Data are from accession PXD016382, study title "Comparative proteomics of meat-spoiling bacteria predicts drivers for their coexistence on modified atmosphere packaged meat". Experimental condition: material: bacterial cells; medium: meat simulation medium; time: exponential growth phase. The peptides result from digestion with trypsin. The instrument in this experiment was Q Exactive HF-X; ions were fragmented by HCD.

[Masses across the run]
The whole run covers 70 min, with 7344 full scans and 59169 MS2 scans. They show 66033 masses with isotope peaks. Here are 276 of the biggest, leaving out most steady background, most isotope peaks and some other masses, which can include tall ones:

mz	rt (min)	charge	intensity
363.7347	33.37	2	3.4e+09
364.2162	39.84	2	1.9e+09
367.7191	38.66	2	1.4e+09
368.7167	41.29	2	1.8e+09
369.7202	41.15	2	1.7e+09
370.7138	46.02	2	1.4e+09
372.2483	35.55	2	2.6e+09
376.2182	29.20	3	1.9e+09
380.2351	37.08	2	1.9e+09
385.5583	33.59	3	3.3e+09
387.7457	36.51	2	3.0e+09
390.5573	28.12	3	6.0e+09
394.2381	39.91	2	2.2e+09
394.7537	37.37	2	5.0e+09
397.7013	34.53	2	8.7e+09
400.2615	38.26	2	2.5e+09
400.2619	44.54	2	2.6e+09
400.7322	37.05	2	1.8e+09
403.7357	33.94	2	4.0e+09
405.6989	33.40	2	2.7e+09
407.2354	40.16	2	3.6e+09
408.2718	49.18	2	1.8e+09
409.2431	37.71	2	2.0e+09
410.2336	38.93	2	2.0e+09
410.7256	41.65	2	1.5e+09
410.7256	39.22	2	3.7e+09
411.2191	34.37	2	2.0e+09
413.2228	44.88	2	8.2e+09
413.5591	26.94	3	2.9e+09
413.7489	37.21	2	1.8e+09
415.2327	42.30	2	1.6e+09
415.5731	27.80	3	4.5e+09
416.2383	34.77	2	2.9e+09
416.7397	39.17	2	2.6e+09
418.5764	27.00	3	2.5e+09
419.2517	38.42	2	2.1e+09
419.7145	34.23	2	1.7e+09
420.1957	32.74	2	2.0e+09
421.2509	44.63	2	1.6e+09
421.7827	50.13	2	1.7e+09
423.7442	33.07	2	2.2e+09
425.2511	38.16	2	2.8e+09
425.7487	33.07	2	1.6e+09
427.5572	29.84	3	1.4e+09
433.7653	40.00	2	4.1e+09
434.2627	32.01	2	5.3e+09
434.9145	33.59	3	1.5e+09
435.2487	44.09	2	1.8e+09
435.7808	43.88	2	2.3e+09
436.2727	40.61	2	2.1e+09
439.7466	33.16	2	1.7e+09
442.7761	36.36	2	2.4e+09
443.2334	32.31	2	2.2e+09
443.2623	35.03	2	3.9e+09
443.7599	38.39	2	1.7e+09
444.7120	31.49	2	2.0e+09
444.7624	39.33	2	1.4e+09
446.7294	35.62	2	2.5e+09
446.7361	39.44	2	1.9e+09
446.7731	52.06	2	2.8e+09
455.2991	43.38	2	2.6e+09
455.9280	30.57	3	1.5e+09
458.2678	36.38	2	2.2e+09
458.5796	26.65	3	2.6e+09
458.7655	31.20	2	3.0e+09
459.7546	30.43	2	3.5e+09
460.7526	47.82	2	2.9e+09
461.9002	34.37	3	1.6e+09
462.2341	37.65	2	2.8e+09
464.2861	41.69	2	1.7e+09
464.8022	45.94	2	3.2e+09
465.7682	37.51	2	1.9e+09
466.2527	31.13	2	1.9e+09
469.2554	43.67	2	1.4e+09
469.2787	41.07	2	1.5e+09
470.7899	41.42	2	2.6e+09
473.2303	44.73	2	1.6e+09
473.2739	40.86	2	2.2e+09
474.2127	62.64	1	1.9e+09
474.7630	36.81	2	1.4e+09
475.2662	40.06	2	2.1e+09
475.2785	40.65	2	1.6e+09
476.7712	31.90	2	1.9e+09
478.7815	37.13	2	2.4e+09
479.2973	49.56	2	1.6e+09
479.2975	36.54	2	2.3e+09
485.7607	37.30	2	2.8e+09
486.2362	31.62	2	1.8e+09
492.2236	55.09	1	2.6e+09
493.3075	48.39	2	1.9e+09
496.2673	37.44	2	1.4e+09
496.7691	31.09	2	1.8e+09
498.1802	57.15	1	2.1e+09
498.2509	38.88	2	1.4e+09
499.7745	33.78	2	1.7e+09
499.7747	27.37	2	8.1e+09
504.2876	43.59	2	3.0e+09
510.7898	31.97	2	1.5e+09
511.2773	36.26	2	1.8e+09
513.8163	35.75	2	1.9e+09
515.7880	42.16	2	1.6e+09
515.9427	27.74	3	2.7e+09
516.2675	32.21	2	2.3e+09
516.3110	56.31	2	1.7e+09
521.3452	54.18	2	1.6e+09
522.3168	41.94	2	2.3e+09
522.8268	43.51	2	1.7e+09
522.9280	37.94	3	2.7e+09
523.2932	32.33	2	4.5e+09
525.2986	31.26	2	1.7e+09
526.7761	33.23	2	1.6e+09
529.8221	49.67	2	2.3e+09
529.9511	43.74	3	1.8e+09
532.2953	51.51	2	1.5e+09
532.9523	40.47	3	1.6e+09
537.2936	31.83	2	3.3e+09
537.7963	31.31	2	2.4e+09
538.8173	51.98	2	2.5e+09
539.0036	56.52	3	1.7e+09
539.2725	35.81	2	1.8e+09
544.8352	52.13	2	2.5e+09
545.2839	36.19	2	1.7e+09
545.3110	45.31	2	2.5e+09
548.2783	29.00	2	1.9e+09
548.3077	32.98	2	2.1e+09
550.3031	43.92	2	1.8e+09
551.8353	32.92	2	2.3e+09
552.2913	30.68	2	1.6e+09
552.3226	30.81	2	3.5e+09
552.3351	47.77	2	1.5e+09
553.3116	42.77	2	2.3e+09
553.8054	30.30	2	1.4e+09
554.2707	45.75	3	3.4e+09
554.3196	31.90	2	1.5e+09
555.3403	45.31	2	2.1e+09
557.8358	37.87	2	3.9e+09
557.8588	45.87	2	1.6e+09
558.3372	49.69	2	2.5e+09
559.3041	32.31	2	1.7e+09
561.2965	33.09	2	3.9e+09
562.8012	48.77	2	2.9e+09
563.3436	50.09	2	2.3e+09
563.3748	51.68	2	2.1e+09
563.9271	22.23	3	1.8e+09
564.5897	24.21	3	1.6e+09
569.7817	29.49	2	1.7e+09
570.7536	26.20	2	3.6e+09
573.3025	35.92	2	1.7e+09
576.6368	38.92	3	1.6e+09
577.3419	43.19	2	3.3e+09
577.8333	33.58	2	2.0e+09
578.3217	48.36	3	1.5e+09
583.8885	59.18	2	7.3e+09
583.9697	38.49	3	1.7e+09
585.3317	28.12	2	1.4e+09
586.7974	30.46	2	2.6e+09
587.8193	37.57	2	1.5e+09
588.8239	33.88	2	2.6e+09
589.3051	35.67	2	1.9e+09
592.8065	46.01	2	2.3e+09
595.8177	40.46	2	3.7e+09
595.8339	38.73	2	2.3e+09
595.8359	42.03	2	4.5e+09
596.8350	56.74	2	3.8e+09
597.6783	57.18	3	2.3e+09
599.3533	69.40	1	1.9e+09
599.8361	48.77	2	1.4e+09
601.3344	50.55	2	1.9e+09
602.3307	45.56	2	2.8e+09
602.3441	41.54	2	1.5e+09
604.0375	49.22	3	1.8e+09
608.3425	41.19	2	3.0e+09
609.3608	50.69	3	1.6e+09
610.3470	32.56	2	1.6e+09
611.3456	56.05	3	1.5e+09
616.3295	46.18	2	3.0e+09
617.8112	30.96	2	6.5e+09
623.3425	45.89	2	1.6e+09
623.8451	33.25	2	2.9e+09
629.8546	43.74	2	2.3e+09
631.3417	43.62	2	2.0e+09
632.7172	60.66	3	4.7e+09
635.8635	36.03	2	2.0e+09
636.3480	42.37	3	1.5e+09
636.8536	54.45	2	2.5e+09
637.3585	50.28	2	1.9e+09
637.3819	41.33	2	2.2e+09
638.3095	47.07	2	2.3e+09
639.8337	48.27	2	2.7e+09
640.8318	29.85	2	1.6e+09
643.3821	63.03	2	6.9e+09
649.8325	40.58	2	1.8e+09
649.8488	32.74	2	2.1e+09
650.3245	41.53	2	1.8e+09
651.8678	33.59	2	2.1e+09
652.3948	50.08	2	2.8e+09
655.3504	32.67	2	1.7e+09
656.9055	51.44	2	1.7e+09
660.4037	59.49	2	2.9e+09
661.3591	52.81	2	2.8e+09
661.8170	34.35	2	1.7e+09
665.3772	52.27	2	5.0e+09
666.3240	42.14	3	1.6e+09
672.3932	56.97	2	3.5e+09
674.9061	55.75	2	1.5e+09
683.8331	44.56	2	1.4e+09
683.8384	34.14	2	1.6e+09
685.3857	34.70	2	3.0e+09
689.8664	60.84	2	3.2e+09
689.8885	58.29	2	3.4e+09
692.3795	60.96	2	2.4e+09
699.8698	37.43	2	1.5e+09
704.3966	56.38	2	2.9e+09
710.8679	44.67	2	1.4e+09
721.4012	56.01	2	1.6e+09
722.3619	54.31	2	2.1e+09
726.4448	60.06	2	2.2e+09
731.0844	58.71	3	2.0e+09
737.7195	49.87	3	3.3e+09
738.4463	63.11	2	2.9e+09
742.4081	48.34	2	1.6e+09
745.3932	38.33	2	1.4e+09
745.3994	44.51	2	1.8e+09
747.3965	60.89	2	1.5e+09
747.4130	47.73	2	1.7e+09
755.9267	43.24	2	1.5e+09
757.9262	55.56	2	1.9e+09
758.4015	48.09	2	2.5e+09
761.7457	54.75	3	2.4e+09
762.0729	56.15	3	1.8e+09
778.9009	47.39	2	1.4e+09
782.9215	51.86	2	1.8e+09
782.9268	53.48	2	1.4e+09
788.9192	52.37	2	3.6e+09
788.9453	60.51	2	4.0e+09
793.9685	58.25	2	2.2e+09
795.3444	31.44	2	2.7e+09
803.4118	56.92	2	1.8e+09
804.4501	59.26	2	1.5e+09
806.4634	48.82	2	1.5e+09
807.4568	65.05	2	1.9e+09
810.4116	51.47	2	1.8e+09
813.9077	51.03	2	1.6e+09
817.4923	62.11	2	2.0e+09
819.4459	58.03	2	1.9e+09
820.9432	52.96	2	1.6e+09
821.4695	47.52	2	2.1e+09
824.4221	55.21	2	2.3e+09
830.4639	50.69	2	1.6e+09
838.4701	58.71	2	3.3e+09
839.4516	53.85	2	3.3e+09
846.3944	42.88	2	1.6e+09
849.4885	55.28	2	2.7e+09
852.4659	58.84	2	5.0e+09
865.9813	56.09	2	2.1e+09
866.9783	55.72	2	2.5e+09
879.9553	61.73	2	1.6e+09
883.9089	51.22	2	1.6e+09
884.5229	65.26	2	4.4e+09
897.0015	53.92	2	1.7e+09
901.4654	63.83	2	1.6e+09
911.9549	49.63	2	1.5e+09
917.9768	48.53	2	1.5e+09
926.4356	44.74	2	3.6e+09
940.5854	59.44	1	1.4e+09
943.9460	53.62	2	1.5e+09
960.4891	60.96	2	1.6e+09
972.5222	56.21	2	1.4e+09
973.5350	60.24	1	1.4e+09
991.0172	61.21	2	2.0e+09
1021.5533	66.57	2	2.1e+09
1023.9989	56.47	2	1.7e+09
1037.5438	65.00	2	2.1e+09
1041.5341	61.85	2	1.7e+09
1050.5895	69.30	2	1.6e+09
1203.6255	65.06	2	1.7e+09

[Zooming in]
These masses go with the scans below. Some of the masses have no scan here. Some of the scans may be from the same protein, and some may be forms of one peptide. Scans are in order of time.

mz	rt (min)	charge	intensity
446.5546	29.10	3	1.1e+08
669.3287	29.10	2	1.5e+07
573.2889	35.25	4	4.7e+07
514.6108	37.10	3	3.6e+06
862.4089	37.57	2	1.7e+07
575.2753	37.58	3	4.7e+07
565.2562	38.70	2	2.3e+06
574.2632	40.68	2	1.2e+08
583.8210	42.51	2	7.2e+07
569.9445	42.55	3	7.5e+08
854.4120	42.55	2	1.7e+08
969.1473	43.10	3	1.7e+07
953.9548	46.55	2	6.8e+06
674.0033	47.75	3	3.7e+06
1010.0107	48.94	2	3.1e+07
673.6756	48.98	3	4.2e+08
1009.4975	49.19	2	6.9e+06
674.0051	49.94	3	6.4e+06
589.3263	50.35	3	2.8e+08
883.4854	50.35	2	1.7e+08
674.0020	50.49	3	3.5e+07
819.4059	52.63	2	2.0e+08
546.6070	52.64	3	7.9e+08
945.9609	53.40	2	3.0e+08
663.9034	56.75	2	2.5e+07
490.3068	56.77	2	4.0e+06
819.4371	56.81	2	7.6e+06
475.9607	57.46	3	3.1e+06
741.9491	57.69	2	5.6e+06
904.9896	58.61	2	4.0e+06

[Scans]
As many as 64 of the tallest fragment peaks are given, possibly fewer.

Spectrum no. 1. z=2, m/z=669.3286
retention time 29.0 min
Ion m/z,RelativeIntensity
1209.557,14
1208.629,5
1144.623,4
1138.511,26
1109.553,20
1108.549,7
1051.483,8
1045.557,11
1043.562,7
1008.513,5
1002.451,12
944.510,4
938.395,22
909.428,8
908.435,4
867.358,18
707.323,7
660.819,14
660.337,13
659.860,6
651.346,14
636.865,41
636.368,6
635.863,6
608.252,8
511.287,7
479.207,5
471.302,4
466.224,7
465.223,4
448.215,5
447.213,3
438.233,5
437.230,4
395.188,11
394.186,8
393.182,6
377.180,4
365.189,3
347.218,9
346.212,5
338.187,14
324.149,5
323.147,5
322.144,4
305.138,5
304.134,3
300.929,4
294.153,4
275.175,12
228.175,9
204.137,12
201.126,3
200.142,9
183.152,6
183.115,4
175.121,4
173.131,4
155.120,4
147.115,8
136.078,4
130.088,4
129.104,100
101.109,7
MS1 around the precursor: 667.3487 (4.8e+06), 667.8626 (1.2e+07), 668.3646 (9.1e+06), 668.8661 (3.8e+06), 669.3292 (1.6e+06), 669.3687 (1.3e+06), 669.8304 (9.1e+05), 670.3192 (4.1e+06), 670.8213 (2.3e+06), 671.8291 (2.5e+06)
Peak assignments: 101.109 -> a1, 175.121 -> y1, 183.115 -> b2-NH3, 200.142 -> b2, 471.302 -> b5, 479.207 -> y4, 608.252 -> y5, 660.819 -> p-NH3²⁺, 707.323 -> y6, 867.358 -> y7, 938.395 -> y8, 1002.451 -> b9-NH3, 1051.483 -> y9, 1138.511 -> y10, 1209.557 -> y11
Proposed sequence: KASLAC(cam)VEC(cam)GSR
Confidence in the match: almost certain
Also possible: none found

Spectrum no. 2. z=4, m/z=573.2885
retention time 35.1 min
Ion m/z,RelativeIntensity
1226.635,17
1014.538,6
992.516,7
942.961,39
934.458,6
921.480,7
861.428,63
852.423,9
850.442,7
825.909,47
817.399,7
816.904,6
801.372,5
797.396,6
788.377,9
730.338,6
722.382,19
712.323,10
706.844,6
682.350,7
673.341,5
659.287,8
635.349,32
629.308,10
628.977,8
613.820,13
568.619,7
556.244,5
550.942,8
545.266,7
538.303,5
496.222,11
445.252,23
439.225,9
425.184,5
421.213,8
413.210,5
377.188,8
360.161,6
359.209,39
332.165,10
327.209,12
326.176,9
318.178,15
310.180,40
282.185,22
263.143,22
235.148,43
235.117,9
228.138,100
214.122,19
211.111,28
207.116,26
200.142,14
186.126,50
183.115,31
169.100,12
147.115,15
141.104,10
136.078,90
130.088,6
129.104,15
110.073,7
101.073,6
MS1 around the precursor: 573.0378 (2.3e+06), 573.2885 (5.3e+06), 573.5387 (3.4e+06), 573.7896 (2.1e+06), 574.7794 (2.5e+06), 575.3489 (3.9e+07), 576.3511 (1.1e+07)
Peak assignments: 130.088 -> y1-NH3, 136.078 -> imm Y, 147.115 -> y1, 712.323 -> y6-H2O, 730.338 -> y6, 801.372 -> y7, 816.904 -> y14²⁺, 817.399 -> y14²⁺+i
Proposed sequence: GLQPFGGIRM(ox)SEQAAESYGFK isolated at M+1
Confidence in the match: about even
Also possible: none found

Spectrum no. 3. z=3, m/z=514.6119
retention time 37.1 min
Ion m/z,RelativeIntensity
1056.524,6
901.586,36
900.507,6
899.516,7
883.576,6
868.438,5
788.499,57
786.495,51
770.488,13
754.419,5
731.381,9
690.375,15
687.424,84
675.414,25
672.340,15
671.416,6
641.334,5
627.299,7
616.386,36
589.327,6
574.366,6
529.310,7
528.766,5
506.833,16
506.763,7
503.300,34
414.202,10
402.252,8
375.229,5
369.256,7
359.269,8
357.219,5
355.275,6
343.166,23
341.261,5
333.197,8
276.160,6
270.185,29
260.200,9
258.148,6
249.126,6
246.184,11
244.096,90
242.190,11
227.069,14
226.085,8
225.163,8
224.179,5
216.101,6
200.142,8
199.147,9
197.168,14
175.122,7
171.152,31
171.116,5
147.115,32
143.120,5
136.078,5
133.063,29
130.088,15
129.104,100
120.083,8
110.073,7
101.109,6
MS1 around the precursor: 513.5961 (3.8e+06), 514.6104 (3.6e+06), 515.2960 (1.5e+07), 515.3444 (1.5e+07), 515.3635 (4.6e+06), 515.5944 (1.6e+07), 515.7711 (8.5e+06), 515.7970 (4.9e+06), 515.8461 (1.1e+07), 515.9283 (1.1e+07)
Peak assignments: 101.109 -> imm K, 110.073 -> imm H, 129.104 -> y1-H2O, 130.088 -> y1-NH3, 136.078 -> imm Y, 147.115 -> y1, 171.152 -> a2, 199.147 -> b2, 357.219 -> y3, 528.766 -> y10²⁺, 672.340 -> y13²⁺, 731.381 -> y7, 868.438 -> y8, 1056.524 -> y10
Proposed sequence: VVSSITSHGPGYLN(-nh3)K
Confidence in the match: less likely
Also possible: none found

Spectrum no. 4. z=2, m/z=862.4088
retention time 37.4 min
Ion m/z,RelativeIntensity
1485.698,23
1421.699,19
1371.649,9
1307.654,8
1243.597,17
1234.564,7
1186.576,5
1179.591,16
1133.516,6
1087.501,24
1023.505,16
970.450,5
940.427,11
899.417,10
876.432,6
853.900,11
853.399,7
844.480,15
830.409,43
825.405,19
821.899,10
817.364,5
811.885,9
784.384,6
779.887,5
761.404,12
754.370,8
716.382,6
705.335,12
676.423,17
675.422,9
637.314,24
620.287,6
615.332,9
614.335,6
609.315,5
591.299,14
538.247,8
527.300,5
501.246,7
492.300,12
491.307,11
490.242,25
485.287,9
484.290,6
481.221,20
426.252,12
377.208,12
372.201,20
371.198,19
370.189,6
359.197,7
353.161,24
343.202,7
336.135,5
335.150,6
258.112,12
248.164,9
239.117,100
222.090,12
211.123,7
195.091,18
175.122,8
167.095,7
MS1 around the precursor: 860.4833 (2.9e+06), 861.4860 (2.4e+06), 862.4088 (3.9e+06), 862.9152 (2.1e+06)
Peak assignments: 175.122 -> y1, 211.123 -> a2, 239.117 -> b2, 335.150 -> b3-H2O, 336.135 -> b3-NH3, 353.161 -> b3, 426.252 -> y4-CH4SO, 481.221 -> b4, 527.300 -> y5-CH4SO, 538.247 -> b5, 591.299 -> y5, 609.315 -> a6, 620.287 -> b6-NH3, 637.314 -> b6, 754.370 -> y6, 761.404 -> y7-CH4SO, 779.887 -> y14-CH4SO²⁺, 784.384 -> b7, 811.885 -> y14²⁺, 825.405 -> y7, 830.409 -> p-CH4SO²⁺, 853.399 -> p-H2O²⁺, 853.900 -> p-NH3²⁺, 876.432 -> y8-CH4SO, 899.417 -> b8, 940.427 -> y8, 970.450 -> b9, 1023.505 -> y9-CH4SO, 1087.501 -> y9, 1133.516 -> b10, 1179.591 -> y11-CH4SO, 1186.576 -> y10, 1234.564 -> b11, 1243.597 -> y11, 1307.654 -> y12-CH4SO, 1371.649 -> y12, 1421.699 -> y13-CH4SO, 1485.698 -> y13
Proposed sequence: THNQGVFDAYTPAM(ox)R
Confidence in the match: almost certain
Also possible: none found

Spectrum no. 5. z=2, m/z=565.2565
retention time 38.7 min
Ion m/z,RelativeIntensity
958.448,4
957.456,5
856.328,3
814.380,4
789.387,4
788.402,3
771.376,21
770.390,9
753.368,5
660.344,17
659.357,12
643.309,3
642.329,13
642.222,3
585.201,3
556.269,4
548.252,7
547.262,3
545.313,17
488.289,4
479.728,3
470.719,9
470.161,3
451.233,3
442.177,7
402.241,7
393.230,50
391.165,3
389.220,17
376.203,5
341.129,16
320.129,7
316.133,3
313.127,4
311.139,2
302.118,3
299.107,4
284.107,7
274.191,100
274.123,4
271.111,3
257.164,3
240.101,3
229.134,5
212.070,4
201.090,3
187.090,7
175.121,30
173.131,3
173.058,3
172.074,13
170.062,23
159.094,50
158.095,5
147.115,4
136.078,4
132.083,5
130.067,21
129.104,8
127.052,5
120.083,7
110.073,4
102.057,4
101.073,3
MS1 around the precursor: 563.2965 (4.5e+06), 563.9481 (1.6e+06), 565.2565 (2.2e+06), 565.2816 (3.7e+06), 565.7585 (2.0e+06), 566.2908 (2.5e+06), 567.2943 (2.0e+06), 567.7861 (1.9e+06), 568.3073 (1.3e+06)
Peak assignments: no assignments
Proposed sequence: unassigned

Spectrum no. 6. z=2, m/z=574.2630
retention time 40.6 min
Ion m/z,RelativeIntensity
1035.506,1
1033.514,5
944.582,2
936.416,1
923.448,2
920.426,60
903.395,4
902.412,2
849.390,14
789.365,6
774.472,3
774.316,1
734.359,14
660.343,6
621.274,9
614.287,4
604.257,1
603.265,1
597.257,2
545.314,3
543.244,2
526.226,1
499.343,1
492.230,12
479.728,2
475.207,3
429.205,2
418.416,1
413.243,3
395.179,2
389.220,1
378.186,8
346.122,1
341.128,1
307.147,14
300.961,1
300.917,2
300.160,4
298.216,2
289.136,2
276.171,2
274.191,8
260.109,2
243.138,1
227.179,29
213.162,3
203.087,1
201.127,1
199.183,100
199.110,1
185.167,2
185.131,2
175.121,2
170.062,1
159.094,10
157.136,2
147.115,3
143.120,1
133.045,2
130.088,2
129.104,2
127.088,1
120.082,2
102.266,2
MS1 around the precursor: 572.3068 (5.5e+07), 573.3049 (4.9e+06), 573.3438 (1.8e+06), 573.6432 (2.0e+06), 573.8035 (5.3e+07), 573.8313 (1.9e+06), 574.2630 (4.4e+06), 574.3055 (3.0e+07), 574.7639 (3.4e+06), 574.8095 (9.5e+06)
Peak assignments: 159.094 -> imm W, 175.121 -> y1, 274.191 -> y2, 341.128 -> b3-H2O, 389.220 -> y3, 479.728 -> y8-NH3²⁺, 545.314 -> y5, 660.343 -> y6
Proposed sequence: GDWEN(deam)GVDVR
Confidence in the match: highly likely
Also possible: none found

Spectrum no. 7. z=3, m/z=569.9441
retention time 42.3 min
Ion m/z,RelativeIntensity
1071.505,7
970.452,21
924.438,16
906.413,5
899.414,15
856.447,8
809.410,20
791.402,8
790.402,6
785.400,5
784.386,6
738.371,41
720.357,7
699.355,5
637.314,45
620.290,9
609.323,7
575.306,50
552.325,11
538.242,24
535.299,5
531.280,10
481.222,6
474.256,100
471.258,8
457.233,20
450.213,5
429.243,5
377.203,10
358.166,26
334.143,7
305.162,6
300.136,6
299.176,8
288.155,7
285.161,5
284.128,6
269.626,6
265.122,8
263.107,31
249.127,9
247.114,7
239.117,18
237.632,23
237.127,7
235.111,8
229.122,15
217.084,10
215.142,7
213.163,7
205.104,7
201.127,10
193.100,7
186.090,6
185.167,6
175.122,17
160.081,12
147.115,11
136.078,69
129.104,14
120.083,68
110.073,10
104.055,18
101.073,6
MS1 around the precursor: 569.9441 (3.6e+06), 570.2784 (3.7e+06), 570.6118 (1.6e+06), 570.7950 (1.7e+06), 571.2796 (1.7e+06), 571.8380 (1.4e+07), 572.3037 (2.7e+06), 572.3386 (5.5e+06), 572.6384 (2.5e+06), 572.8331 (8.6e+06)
Relative to scan 4, the neutral mass is about 15.99 Da lighter. The peaks in common include that scan's b2, b4, b5, b6, b7, b8, b9 and y1. Moved by the same mass: that scan's y5 to 575.306, y6 to 738.371, y7 to 809.410, y8 to 924.438, y9 to 1071.505.
Peak assignments: 101.073 -> imm Q, 104.055 -> imm M, 110.073 -> imm H, 120.083 -> imm F, 136.078 -> imm Y, 175.122 -> y1, 186.090 -> int(QG), 235.111 -> int(AY), 237.127 -> int(YT-CO), 237.632 -> y4²⁺, 239.117 -> b2, 247.114 -> int(YT-H2O), 263.107 -> int(FD), 265.122 -> int(YT), 269.626 -> b5²⁺, 285.161 -> int(QGV), 288.155 -> y5²⁺, 300.136 -> int(NQG), 334.143 -> int(FDA), 377.203 -> y3, 450.213 -> b8²⁺, 457.233 -> y4-NH3, 474.256 -> y4, 481.222 -> b4, 538.242 -> b5, 575.306 -> y5, 609.323 -> a6, 620.290 -> b6-NH3, 637.314 -> b6, 720.357 -> y6-H2O, 738.371 -> y6, 784.386 -> b7, 791.402 -> y7-H2O, 809.410 -> y7, 899.414 -> b8, 924.438 -> y8, 970.452 -> b9, 1071.505 -> y9
Proposed sequence: THNQGVFDAYTPAMR
Confidence in the match: almost certain
Also possible: none found

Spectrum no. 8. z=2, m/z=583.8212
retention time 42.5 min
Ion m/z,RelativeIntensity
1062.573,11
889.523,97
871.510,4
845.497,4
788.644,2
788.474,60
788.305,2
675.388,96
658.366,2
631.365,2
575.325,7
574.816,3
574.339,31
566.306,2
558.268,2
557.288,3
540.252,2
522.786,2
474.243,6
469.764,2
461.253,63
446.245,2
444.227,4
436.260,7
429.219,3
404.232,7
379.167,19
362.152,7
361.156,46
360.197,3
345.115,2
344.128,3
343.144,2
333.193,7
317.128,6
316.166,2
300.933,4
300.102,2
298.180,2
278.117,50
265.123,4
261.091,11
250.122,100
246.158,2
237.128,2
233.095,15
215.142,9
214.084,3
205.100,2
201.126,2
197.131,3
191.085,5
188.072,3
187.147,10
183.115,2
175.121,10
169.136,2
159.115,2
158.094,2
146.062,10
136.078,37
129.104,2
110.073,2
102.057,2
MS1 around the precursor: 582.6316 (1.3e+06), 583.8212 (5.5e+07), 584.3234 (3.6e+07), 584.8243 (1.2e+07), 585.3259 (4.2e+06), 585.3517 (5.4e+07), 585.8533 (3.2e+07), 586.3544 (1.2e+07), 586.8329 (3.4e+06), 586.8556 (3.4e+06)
Peak assignments: 136.078 -> imm Y, 158.094 -> y1-NH3, 175.121 -> y1, 187.147 -> int(TI-CO), 197.131 -> int(TI-H2O), 215.142 -> int(TI), 237.128 -> int(YT-CO), 246.158 -> y2, 250.122 -> a2, 261.091 -> b2-NH3, 265.123 -> int(YT), 278.117 -> b2, 316.166 -> y3-NH3, 333.193 -> y3, 361.156 -> b3-H2O, 379.167 -> b3, 404.232 -> y4, 436.260 -> y9-H2O²⁺, 444.227 -> y5-NH3, 461.253 -> y5, 474.243 -> b4-H2O, 574.339 -> y6, 574.816 -> p-H2O²⁺, 658.366 -> y7-NH3, 675.388 -> y7, 788.474 -> y8, 871.510 -> y9-H2O, 889.523 -> y9
Proposed sequence: NYTITLGASAR
Confidence in the match: almost certain
Also possible: none found

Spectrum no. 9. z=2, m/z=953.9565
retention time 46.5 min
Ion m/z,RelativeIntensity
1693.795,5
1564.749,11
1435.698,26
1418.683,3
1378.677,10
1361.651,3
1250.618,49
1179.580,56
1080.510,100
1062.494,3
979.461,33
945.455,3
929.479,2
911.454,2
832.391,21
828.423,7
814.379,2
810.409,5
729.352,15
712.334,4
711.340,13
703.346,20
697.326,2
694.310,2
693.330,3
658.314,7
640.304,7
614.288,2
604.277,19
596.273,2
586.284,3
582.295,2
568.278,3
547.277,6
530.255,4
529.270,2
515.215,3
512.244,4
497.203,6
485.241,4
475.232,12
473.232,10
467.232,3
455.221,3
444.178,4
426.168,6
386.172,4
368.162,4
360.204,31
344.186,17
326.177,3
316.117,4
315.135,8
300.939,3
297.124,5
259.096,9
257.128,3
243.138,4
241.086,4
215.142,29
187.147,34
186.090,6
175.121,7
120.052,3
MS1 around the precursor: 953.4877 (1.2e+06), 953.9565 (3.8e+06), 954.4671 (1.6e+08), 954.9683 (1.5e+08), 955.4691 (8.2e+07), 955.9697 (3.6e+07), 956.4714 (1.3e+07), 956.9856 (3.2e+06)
Peak assignments: 175.121 -> y1, 473.232 -> y8-NH3²⁺, 530.255 -> y9-NH3²⁺, 945.455 -> y8-NH3
Proposed sequence: ADLNTSNDNAM(ox)LEDVIR
Confidence in the match: about even
Also possible: none found

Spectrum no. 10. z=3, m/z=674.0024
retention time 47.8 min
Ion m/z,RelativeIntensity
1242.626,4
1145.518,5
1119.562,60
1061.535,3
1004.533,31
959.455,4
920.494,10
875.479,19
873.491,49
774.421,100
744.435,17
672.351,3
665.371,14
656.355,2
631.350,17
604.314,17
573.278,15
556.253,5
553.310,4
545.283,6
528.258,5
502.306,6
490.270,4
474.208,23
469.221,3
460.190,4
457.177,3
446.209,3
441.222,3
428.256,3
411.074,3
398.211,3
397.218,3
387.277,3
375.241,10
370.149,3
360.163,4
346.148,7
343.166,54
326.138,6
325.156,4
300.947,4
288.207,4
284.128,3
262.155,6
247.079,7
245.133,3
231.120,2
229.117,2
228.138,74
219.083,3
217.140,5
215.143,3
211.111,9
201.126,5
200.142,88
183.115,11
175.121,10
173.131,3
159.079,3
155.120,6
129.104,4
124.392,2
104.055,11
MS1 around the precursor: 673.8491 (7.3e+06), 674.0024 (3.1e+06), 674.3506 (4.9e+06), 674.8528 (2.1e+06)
Peak assignments: 104.055 -> imm M, 175.121 -> y1, 183.115 -> b2-NH3, 200.142 -> b2, 288.207 -> y2, 343.166 -> int(DLN), 387.277 -> y3, 428.256 -> b4, 502.306 -> y4, 631.350 -> y5, 744.435 -> y6, 875.479 -> y7, 959.455 -> b9, 1061.535 -> y9, 1145.518 -> b11
Proposed sequence: KADLNTSNDN(deam)AMLEDVIR
Confidence in the match: highly likely
Also possible: none found

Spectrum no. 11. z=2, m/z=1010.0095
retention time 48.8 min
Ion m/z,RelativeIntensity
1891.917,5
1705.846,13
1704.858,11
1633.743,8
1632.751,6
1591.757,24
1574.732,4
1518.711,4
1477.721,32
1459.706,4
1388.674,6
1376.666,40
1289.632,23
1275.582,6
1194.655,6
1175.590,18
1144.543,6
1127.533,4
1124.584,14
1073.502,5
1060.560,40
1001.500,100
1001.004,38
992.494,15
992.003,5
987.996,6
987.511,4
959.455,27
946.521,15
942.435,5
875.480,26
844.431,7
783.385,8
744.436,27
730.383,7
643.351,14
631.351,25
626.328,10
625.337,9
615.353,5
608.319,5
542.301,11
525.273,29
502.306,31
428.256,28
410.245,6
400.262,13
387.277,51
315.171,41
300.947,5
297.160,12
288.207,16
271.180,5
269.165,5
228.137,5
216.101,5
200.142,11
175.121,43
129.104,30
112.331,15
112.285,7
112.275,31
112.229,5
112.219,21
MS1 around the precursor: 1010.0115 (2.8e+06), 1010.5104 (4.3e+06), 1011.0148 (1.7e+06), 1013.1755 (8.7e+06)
Against scan 10, this peptide measures about 0.98 Da lighter. The peaks in common include scan 10's b9, y1, y2, y3, y4, y5, y6 and y7. Shifted by that mass: scan 10's b11 to 1144.543, y9 to 1060.560.
Peak assignments: 175.121 -> y1, 200.142 -> b2, 216.101 -> int(NT), 228.137 -> int(LN), 271.180 -> y2-NH3, 288.207 -> y2, 297.160 -> b3-H2O, 315.171 -> b3, 387.277 -> y3, 400.262 -> a4, 410.245 -> b4-H2O, 428.256 -> b4, 502.306 -> y4, 525.273 -> b5-NH3, 542.301 -> b5, 615.353 -> a6, 625.337 -> b6-H2O, 626.328 -> b6-NH3, 631.351 -> y5, 643.351 -> b6, 730.383 -> b7, 744.436 -> y6, 844.431 -> b8, 875.480 -> y7, 942.435 -> b9-NH3, 946.521 -> y8, 959.455 -> b9, 1001.004 -> p-H2O²⁺, 1001.500 -> p-NH3²⁺, 1060.560 -> y9, 1073.502 -> b10, 1144.543 -> b11, 1175.590 -> y10, 1275.582 -> b12, 1289.632 -> y11, 1376.666 -> y12, 1388.674 -> b13, 1459.706 -> y13-H2O, 1477.721 -> y13, 1574.732 -> y14-NH3, 1591.757 -> y14, 1632.751 -> b15, 1633.743 -> b15+i, 1704.858 -> y15
Proposed sequence: KADLNTSNDNAMLEDVIR
Confidence in the match: almost certain
Also possible: none found

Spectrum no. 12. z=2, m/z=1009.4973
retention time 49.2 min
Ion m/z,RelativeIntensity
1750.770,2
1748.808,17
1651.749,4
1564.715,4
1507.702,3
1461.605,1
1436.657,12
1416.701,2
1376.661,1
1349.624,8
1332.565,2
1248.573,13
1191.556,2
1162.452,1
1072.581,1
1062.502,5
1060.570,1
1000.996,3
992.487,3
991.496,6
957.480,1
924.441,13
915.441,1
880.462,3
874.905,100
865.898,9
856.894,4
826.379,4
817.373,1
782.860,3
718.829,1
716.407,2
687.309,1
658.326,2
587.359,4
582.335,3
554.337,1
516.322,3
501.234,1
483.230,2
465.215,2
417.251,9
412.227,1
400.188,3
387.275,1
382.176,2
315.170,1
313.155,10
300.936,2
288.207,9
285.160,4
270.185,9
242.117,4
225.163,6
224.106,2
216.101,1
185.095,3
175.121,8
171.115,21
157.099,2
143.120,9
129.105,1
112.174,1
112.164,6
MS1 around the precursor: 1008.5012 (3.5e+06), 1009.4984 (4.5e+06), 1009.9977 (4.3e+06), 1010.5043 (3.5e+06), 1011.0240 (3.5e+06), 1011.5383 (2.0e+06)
Peak assignments: 175.121 -> y1, 288.207 -> y2, 315.170 -> b3, 387.275 -> y3, 856.894 -> b16-H2O²⁺, 865.898 -> b16²⁺
Proposed sequence: KADLN(-nh3)TSNDNAM(ox)LEDVIR
Confidence in the match: less likely
Also possible: KADLNTSN(-nh3)DNAM(ox)LEDVIR - less likely; KADLNTSNDN(-nh3)AM(ox)LEDVIR - less likely

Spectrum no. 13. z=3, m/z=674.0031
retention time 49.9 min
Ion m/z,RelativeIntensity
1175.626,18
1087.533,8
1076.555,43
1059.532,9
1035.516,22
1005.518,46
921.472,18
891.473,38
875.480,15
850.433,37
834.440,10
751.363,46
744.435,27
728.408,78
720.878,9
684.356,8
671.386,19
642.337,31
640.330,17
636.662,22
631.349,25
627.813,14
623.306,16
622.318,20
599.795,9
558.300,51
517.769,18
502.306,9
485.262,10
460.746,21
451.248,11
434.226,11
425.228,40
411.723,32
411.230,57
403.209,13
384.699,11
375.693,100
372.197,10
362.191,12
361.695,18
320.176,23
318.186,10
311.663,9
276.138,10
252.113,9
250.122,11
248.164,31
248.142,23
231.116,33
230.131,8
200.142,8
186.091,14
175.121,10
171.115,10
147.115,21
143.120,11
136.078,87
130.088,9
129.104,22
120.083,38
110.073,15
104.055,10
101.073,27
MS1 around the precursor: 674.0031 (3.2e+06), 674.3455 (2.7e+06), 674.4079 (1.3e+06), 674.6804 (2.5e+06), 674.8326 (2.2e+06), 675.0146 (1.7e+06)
Peak assignments: 104.055 -> imm M, 175.121 -> y1, 200.142 -> b2, 411.230 -> b4-NH3, 502.306 -> y4, 631.349 -> y5, 744.435 -> y6, 875.480 -> y7
Proposed sequence: KADLN(deam)TSNDNAMLEDVIR
Confidence in the match: less likely
Also possible: KADLNTSNDN(deam)AMLEDVIR - less likely; KADLNTSN(deam)DNAMLEDVIR - less likely

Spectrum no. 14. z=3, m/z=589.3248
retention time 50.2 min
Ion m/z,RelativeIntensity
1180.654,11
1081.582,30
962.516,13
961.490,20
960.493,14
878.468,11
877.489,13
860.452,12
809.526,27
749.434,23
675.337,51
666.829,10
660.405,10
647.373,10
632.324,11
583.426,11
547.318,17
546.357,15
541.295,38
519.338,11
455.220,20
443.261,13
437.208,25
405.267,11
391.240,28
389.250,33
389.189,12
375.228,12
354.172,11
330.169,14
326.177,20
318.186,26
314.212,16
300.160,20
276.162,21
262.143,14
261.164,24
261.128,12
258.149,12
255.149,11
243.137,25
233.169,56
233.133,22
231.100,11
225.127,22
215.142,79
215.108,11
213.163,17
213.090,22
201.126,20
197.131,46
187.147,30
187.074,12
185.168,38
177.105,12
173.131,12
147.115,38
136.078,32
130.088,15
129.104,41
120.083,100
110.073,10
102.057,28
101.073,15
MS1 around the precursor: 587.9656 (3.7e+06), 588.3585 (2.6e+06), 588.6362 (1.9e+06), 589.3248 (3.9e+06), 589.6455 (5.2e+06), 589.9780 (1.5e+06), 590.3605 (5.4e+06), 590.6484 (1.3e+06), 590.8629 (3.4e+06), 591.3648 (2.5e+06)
Peak assignments: 101.073 -> imm Q, 102.057 -> a1, 120.083 -> imm F, 129.104 -> y1-H2O, 130.088 -> y1-NH3, 147.115 -> y1, 215.142 -> a2, 225.127 -> b2-H2O, 243.137 -> b2, 314.212 -> int(TIV), 354.172 -> b3-H2O, 391.240 -> y3, 455.220 -> b4-H2O, 519.338 -> y4, 541.295 -> y9²⁺, 647.373 -> y11²⁺, 749.434 -> y6, 877.489 -> y7, 1081.582 -> y9, 1180.654 -> y10
Proposed sequence: ELETIVGFQTEKPFK
Confidence in the match: almost certain
Also possible: none found

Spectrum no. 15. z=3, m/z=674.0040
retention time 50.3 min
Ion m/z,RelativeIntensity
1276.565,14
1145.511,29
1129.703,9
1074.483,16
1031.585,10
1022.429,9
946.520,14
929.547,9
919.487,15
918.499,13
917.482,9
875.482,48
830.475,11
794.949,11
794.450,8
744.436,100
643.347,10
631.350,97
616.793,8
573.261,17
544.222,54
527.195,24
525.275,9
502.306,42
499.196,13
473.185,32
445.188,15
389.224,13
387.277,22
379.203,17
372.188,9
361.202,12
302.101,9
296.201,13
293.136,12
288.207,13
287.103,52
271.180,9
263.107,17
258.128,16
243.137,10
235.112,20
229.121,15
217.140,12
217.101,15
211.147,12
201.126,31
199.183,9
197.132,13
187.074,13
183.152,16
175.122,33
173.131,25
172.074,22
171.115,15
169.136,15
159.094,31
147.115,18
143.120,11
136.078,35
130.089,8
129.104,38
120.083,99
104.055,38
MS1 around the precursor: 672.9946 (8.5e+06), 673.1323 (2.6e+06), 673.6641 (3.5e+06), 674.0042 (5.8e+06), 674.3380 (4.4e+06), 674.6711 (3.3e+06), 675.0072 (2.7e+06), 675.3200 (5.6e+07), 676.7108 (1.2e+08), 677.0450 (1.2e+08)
Peak assignments: 104.055 -> imm M, 175.122 -> y1, 271.180 -> y2-NH3, 288.207 -> y2, 387.277 -> y3, 502.306 -> y4, 525.275 -> b5-NH3, 573.261 -> b11²⁺, 631.350 -> y5, 643.347 -> b6, 744.436 -> y6, 875.482 -> y7, 946.520 -> y8, 1074.483 -> b10, 1276.565 -> b12
Proposed sequence: KADLNTSN(deam)DNAMLEDVIR
Confidence in the match: about even
Also possible: KADLNTSNDN(deam)AMLEDVIR - about even

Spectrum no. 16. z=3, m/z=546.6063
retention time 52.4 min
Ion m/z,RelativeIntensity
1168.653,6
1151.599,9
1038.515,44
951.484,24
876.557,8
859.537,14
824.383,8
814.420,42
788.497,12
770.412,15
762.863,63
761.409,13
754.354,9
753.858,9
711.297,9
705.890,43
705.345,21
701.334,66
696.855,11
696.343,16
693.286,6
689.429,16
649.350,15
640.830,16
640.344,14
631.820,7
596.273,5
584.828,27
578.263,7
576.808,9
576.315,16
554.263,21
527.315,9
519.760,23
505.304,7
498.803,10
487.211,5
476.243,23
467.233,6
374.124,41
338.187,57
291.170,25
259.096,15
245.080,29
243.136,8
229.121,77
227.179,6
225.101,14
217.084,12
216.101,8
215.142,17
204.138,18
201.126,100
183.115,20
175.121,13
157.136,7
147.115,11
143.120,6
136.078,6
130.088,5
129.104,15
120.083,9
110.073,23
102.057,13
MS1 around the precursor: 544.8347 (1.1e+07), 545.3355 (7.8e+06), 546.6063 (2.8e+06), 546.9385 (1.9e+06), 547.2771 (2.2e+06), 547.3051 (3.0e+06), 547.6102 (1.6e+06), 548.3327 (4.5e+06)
Peak assignments: 102.057 -> imm E, 110.073 -> imm H, 120.083 -> imm F, 136.078 -> imm Y, 175.121 -> y1, 201.126 -> a2, 215.142 -> int(EI-CO), 217.084 -> int(SE), 225.101 -> int(SH), 229.121 -> b2, 243.136 -> int(EI), 245.080 -> int(DE), 259.096 -> int(EE), 338.187 -> y2, 374.124 -> int(DEE), 467.233 -> y3, 476.243 -> y7²⁺, 487.211 -> b4, 519.760 -> y8²⁺, 554.263 -> y4, 631.820 -> y10-H2O²⁺, 640.830 -> y10²⁺, 696.343 -> y11-H2O²⁺, 701.334 -> y5, 705.345 -> y11²⁺, 753.858 -> y12-H2O²⁺, 754.354 -> y12-NH3²⁺, 762.863 -> y12²⁺, 814.420 -> y6, 824.383 -> b7, 951.484 -> y7, 1038.515 -> y8, 1151.599 -> y9
Proposed sequence: IDEEISHIFSEYR
Confidence in the match: almost certain
Also possible: none found

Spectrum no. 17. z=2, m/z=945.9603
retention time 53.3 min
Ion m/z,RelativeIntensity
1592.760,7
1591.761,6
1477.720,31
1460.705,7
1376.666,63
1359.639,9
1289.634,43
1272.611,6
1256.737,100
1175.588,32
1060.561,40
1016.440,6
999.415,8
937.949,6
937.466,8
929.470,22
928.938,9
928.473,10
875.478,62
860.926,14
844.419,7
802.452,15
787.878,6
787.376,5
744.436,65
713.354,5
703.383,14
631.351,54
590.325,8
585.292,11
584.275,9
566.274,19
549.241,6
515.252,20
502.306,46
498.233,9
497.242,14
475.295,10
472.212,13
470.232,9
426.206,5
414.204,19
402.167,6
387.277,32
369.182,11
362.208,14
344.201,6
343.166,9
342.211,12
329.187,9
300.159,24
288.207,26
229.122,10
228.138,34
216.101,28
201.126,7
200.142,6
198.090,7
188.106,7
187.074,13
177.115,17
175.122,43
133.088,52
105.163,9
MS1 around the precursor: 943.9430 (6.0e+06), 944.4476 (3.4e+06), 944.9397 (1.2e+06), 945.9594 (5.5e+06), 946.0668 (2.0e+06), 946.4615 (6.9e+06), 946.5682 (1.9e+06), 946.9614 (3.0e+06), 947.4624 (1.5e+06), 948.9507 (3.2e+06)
Relative to scan 11, the neutral mass is about 128.10 Da lighter. Shared peaks include that scan's y6, y7, y9, y10, y11, y12, y13 and y14. Shifted by that mass: scan 11's b3 to 187.074 (b2 here), b4 to 300.159 (b3 here), b5 to 414.204 (b4 here), b6 to 515.252 (b5 here), b11 to 1016.440 (b10 here).
Peak assignments: 175.122 -> y1, 187.074 -> b2, 188.106 -> int(NT-CO), 198.090 -> int(NT-H2O), 200.142 -> int(LN-CO), 201.126 -> int(DL-CO), 216.101 -> int(NT), 228.138 -> int(LN), 229.122 -> int(DL), 288.207 -> y2, 300.159 -> b3, 329.187 -> int(LNT), 343.166 -> int(DLN), 387.277 -> y3, 414.204 -> b4, 497.242 -> b5-H2O, 502.306 -> y4, 515.252 -> b5, 584.275 -> b6-H2O, 631.351 -> y5, 744.436 -> y6, 787.376 -> y14-H2O²⁺, 787.878 -> y14-NH3²⁺, 844.419 -> y15-NH3²⁺, 875.478 -> y7, 999.415 -> b10-NH3, 1016.440 -> b10, 1060.561 -> y9, 1175.588 -> y10, 1272.611 -> y11-NH3, 1289.634 -> y11, 1359.639 -> y12-NH3, 1376.666 -> y12, 1477.720 -> y13, 1591.761 -> y14, 1592.760 -> y14+i
Proposed sequence: ADLNTSNDNAMLEDVIR
Confidence in the match: almost certain
Also possible: none found

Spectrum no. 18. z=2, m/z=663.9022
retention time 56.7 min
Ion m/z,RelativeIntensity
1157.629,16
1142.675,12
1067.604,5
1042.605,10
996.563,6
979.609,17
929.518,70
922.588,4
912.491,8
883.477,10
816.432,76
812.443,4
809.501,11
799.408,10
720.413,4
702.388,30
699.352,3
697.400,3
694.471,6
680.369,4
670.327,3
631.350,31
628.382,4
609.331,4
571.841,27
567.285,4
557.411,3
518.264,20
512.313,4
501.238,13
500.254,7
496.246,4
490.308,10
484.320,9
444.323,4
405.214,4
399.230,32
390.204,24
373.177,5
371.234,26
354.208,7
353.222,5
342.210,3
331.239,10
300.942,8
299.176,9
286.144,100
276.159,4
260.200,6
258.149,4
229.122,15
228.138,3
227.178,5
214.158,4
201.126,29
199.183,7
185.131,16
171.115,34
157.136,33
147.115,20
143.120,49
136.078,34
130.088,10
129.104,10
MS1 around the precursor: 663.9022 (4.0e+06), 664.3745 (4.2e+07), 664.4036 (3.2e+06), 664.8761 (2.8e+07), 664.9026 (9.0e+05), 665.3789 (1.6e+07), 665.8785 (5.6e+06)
Peak assignments: 129.104 -> y1-H2O, 130.088 -> y1-NH3, 136.078 -> imm Y, 147.115 -> y1, 157.136 -> a2, 185.131 -> b2, 260.200 -> y2, 286.144 -> int(GID), 331.239 -> y3, 444.323 -> y4, 490.308 -> y9²⁺, 557.411 -> y5, 571.841 -> y10²⁺, 628.382 -> y11²⁺, 694.471 -> y6, 809.501 -> y7, 883.477 -> b8, 922.588 -> y8, 979.609 -> y9, 996.563 -> b9, 1067.604 -> b10, 1142.675 -> y10
Proposed sequence: ALYGIDHLIALK
Confidence in the match: almost certain
Also possible: none found

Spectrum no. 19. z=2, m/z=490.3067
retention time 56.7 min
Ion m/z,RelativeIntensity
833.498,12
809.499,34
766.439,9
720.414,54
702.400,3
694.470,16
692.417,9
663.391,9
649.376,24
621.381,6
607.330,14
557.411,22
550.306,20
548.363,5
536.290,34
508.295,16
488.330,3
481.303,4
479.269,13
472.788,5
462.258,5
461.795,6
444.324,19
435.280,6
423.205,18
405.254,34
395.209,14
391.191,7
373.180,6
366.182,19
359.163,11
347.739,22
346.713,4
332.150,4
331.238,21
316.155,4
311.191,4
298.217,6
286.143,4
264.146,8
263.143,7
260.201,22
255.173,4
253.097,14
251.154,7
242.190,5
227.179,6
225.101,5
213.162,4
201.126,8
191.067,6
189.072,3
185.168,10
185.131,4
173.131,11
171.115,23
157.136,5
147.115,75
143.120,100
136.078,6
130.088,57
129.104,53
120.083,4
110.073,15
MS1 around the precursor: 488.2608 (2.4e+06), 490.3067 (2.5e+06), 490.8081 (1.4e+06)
Relative to scan 18, the neutral mass is about 347.19 Da lighter. The two peak together, so the shorter may have broken off the longer in the ion source. Shared peaks include that scan's y1, y2, y3, y4, y5, y6 and y7. Moved by the same mass: scan 18's b8 to 536.290 (b5 here), b9 to 649.376 (b6 here), b10 to 720.414 (b7 here).
Peak assignments: 110.073 -> imm H, 129.104 -> y1-H2O, 130.088 -> y1-NH3, 143.120 -> a2, 147.115 -> y1, 157.136 -> int(IA-CO), 171.115 -> b2, 185.131 -> int(IA), 225.101 -> int(DH-CO), 227.179 -> int(LI), 242.190 -> y2-H2O, 251.154 -> int(HL), 253.097 -> int(DH), 260.201 -> y2, 286.143 -> b3, 298.217 -> int(LIA), 331.238 -> y3, 347.739 -> y6²⁺, 366.182 -> int(IDH), 395.209 -> a4, 405.254 -> y7²⁺, 423.205 -> b4, 435.280 -> int(HLIA), 444.324 -> y4, 461.795 -> y8²⁺, 479.269 -> int(IDHL), 481.303 -> p-H2O²⁺, 508.295 -> a5, 536.290 -> b5, 557.411 -> y5, 621.381 -> a6, 649.376 -> b6, 692.417 -> a7, 694.470 -> y6, 702.400 -> b7-H2O, 720.414 -> b7, 809.499 -> y7, 833.498 -> b8
Proposed sequence: GIDHLIALK
Confidence in the match: almost certain
Also possible: none found

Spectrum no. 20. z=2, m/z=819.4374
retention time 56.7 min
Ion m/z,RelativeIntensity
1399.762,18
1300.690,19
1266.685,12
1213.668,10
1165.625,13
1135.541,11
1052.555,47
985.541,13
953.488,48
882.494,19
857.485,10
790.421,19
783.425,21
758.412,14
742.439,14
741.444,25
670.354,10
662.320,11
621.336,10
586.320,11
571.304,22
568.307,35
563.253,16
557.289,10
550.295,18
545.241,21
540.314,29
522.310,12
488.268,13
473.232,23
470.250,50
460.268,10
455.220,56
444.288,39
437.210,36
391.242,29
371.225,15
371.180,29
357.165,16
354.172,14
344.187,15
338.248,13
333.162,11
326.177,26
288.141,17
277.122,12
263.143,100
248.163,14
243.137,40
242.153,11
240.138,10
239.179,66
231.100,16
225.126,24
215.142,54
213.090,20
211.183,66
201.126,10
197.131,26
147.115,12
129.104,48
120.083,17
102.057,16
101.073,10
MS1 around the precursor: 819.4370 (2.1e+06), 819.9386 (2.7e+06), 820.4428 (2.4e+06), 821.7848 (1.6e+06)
Relative to scan 14, the neutral mass is about 128.09 Da lighter. The peaks in common include scan 14's b2. Shifted by that mass: scan 14's y3 to 263.143 (y2 here), y4 to 391.242 (y3 here), y6 to 621.336 (y5 here), y9 to 953.488 (y8 here), y10 to 1052.555 (y9 here).
Peak assignments: 101.073 -> imm Q, 102.057 -> a1, 120.083 -> imm F, 215.142 -> a2, 225.126 -> b2-H2O, 243.137 -> b2, 263.143 -> y2, 333.162 -> int(GFQ), 344.187 -> a3, 354.172 -> b3-H2O, 391.242 -> y3, 455.220 -> b4-H2O, 473.232 -> b4, 568.307 -> b5-H2O, 586.320 -> b5, 621.336 -> y5, 953.488 -> y8, 1052.555 -> y9, 1165.625 -> y10, 1266.685 -> y11
Proposed sequence: ELETIVGFQTEKPF
Confidence in the match: almost certain
Also possible: none found

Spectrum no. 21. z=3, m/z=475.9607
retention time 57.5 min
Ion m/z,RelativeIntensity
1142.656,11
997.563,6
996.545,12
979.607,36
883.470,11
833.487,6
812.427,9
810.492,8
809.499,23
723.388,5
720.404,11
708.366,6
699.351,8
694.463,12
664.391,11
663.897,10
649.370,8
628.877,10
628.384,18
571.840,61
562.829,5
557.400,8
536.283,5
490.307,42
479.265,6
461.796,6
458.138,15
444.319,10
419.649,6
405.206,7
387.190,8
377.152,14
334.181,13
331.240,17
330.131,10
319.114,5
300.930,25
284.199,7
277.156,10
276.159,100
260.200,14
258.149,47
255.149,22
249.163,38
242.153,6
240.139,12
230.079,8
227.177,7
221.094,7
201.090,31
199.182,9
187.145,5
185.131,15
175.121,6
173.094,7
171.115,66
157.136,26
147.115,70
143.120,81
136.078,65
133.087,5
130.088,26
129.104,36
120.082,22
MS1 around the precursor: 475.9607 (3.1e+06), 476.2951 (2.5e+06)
Against scan 18, the neutral mass is about 99.07 Da heavier. Recurring here: that scan's y3, y4, y6, y7, y9, y9²⁺, y10²⁺ and y11²⁺. Moved by the same mass: that scan's b2 to 284.199 (b3 here).
Peak assignments: 129.104 -> y1-H2O, 130.088 -> y1-NH3, 136.078 -> imm Y, 143.120 -> a2, 147.115 -> y1, 157.136 -> int(AL-CO), 171.115 -> b2, 185.131 -> int(AL), 199.182 -> int(LI-CO), 221.094 -> int(YG), 227.177 -> int(LI), 249.163 -> int(LY-CO), 260.200 -> y2, 277.156 -> int(LY), 284.199 -> b3, 331.240 -> y3, 334.181 -> int(LYG), 444.319 -> y4, 461.796 -> y8²⁺, 479.265 -> int(IDHL), 490.307 -> y9²⁺, 562.829 -> y10-H2O²⁺, 571.840 -> y10²⁺, 628.384 -> y11²⁺, 663.897 -> y12²⁺, 694.463 -> y6, 809.499 -> y7, 979.607 -> y9
Proposed sequence: VALYGIDHLIALK
Confidence in the match: almost certain
Also possible: none found

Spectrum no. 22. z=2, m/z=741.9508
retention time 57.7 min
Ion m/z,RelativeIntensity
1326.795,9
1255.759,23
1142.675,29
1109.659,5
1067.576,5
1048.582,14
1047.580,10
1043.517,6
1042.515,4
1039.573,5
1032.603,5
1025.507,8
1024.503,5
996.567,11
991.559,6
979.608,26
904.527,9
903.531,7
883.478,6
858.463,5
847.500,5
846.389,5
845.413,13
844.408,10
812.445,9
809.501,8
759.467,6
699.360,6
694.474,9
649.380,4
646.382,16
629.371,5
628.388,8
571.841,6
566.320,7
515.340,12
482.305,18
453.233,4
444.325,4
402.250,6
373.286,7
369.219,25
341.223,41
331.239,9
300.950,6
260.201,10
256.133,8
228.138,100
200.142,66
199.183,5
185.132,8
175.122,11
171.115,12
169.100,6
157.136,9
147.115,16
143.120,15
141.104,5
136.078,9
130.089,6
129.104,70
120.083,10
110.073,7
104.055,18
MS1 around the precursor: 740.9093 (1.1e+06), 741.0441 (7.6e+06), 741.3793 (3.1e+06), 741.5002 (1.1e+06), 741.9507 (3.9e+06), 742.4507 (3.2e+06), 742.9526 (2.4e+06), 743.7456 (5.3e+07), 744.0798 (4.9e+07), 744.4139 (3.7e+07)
Compared with scan 21, this peptide measures about 57.03 Da heavier. Recurring here: scan 21's y2, y3, y4, y6, y7, y9, y10²⁺ and y11²⁺. Moved by the same mass: that scan's b2 to 228.138, b3 to 341.223.
Peak assignments: 110.073 -> imm H, 129.104 -> a1, 130.089 -> y1-NH3, 136.078 -> imm Y, 143.120 -> int(GI-CO), 147.115 -> y1, 157.136 -> int(AL-CO), 171.115 -> int(GI), 185.132 -> int(AL), 200.142 -> a2, 228.138 -> b2, 260.201 -> y2, 331.239 -> y3, 341.223 -> b3, 444.325 -> y4, 571.841 -> y10²⁺, 628.388 -> y11²⁺, 694.474 -> y6, 809.501 -> y7, 979.608 -> y9, 1039.573 -> b9, 1142.675 -> y10, 1255.759 -> y11, 1326.795 -> y12
Proposed sequence: (cam)-VALYGIDHLIALK
Confidence in the match: highly likely
Also possible: none found

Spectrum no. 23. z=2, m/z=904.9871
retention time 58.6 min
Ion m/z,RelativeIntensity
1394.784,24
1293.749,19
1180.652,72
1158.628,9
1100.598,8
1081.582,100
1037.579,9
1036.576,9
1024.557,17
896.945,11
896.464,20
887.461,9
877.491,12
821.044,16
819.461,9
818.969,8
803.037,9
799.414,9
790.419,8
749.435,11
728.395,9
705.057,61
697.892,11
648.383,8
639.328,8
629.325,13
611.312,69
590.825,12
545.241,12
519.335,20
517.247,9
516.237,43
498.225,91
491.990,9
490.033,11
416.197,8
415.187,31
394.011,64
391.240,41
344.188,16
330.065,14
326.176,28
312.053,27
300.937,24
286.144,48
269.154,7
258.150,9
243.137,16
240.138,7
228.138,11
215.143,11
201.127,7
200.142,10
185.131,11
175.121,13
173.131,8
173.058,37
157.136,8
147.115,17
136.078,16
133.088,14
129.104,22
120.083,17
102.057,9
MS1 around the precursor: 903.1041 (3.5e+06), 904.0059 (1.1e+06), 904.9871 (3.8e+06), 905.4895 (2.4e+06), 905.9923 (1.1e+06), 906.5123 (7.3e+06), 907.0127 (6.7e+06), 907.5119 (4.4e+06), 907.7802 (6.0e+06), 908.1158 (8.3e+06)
Against scan 14, the neutral mass is about 43.01 Da heavier. Shared peaks include that scan's y1, y3, y4, y6, y7, y9 and y10. Moved by the same mass: that scan's b2 to 286.144.
Peak assignments: 102.057 -> imm E, 120.083 -> imm F, 129.104 -> y1-H2O, 147.115 -> y1, 173.058 -> b1, 215.143 -> int(TI), 243.137 -> int(LE), 258.150 -> a2, 286.144 -> b2, 326.176 -> int(LET-H2O), 344.188 -> int(LET), 391.240 -> y3, 415.187 -> b3, 498.225 -> b4-H2O, 516.237 -> b4, 519.335 -> y4, 590.825 -> y10²⁺, 611.312 -> b5-H2O, 629.325 -> b5, 648.383 -> y5, 697.892 -> y12²⁺, 728.395 -> b6, 749.435 -> y6, 818.969 -> y14²⁺, 877.491 -> y7, 896.464 -> p-NH3²⁺, 1024.557 -> y8, 1081.582 -> y9, 1180.652 -> y10, 1293.749 -> y11, 1394.784 -> y12
Proposed sequence: (carb)-ELETIVGFQTEKPFK
Confidence in the match: highly likely
Also possible: none found

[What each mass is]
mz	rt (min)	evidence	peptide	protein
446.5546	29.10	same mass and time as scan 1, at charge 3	KASLAC(cam)VEC(cam)GSR	rpmG
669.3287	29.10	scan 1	KASLAC(cam)VEC(cam)GSR	rpmG
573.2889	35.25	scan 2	GLQPFGGIRM(ox)SEQAAESYGFK isolated at M+1 (uncertain)	pflB, if the peptide is right
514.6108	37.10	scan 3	VVSSITSHGPGYLN(-nh3)K (only a guess)	pflB, if the peptide is right
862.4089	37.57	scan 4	THNQGVFDAYTPAM(ox)R	pflB
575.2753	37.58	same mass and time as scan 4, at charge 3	THNQGVFDAYTPAM(ox)R	pflB
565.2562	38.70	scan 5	unknown	-
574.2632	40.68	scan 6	GDWEN(deam)GVDVR	pflB
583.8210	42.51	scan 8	NYTITLGASAR	rpmG
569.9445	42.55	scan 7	THNQGVFDAYTPAMR	pflB
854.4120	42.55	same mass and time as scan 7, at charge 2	THNQGVFDAYTPAMR	pflB
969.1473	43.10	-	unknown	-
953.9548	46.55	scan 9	ADLNTSNDNAM(ox)LEDVIR (uncertain)	pflB, if the peptide is right
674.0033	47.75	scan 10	KADLNTSNDN(deam)AMLEDVIR	pflB
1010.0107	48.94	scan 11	KADLNTSNDNAMLEDVIR	pflB
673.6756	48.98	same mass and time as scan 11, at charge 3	KADLNTSNDNAMLEDVIR	pflB
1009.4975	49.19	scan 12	KADLN(-nh3)TSNDNAM(ox)LEDVIR (only a guess)	pflB, if the peptide is right
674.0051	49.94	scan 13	KADLN(deam)TSNDNAMLEDVIR (site uncertain)	pflB
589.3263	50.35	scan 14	ELETIVGFQTEKPFK	pflB
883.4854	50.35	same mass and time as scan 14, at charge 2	ELETIVGFQTEKPFK	pflB
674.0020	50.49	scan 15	KADLNTSN(deam)DNAMLEDVIR (site uncertain)	pflB
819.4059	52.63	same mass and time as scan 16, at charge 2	IDEEISHIFSEYR	pflB
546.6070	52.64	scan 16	IDEEISHIFSEYR	pflB
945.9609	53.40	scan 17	ADLNTSNDNAMLEDVIR	pflB
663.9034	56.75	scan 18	ALYGIDHLIALK	pflB
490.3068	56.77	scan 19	GIDHLIALK	pflB
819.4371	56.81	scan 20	ELETIVGFQTEKPF	pflB
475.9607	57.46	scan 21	VALYGIDHLIALK	pflB
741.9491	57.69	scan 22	(cam)-VALYGIDHLIALK	pflB
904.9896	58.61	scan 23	(carb)-ELETIVGFQTEKPFK	pflB

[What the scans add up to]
- Scans 1 and 8: 2 peptides of Large ribosomal subunit protein bL33 (rpmG, A0A1D2KGP9). These scans cover residues 4-26 of its 49 residues.
- Scans 4, 6, 7, 10, 11, 13, 14, 15, 16, 17, 18, 19, 20, 21, 22 and 23: 10 peptides of Formate acetyltransferase (pflB, A0A2X0QM41). These scans cover residues 23-32, 98-112, 135-147, 149-163 and 190-220 of its 755 residues. Scans 2, 3, 9 and 12 may belong here too.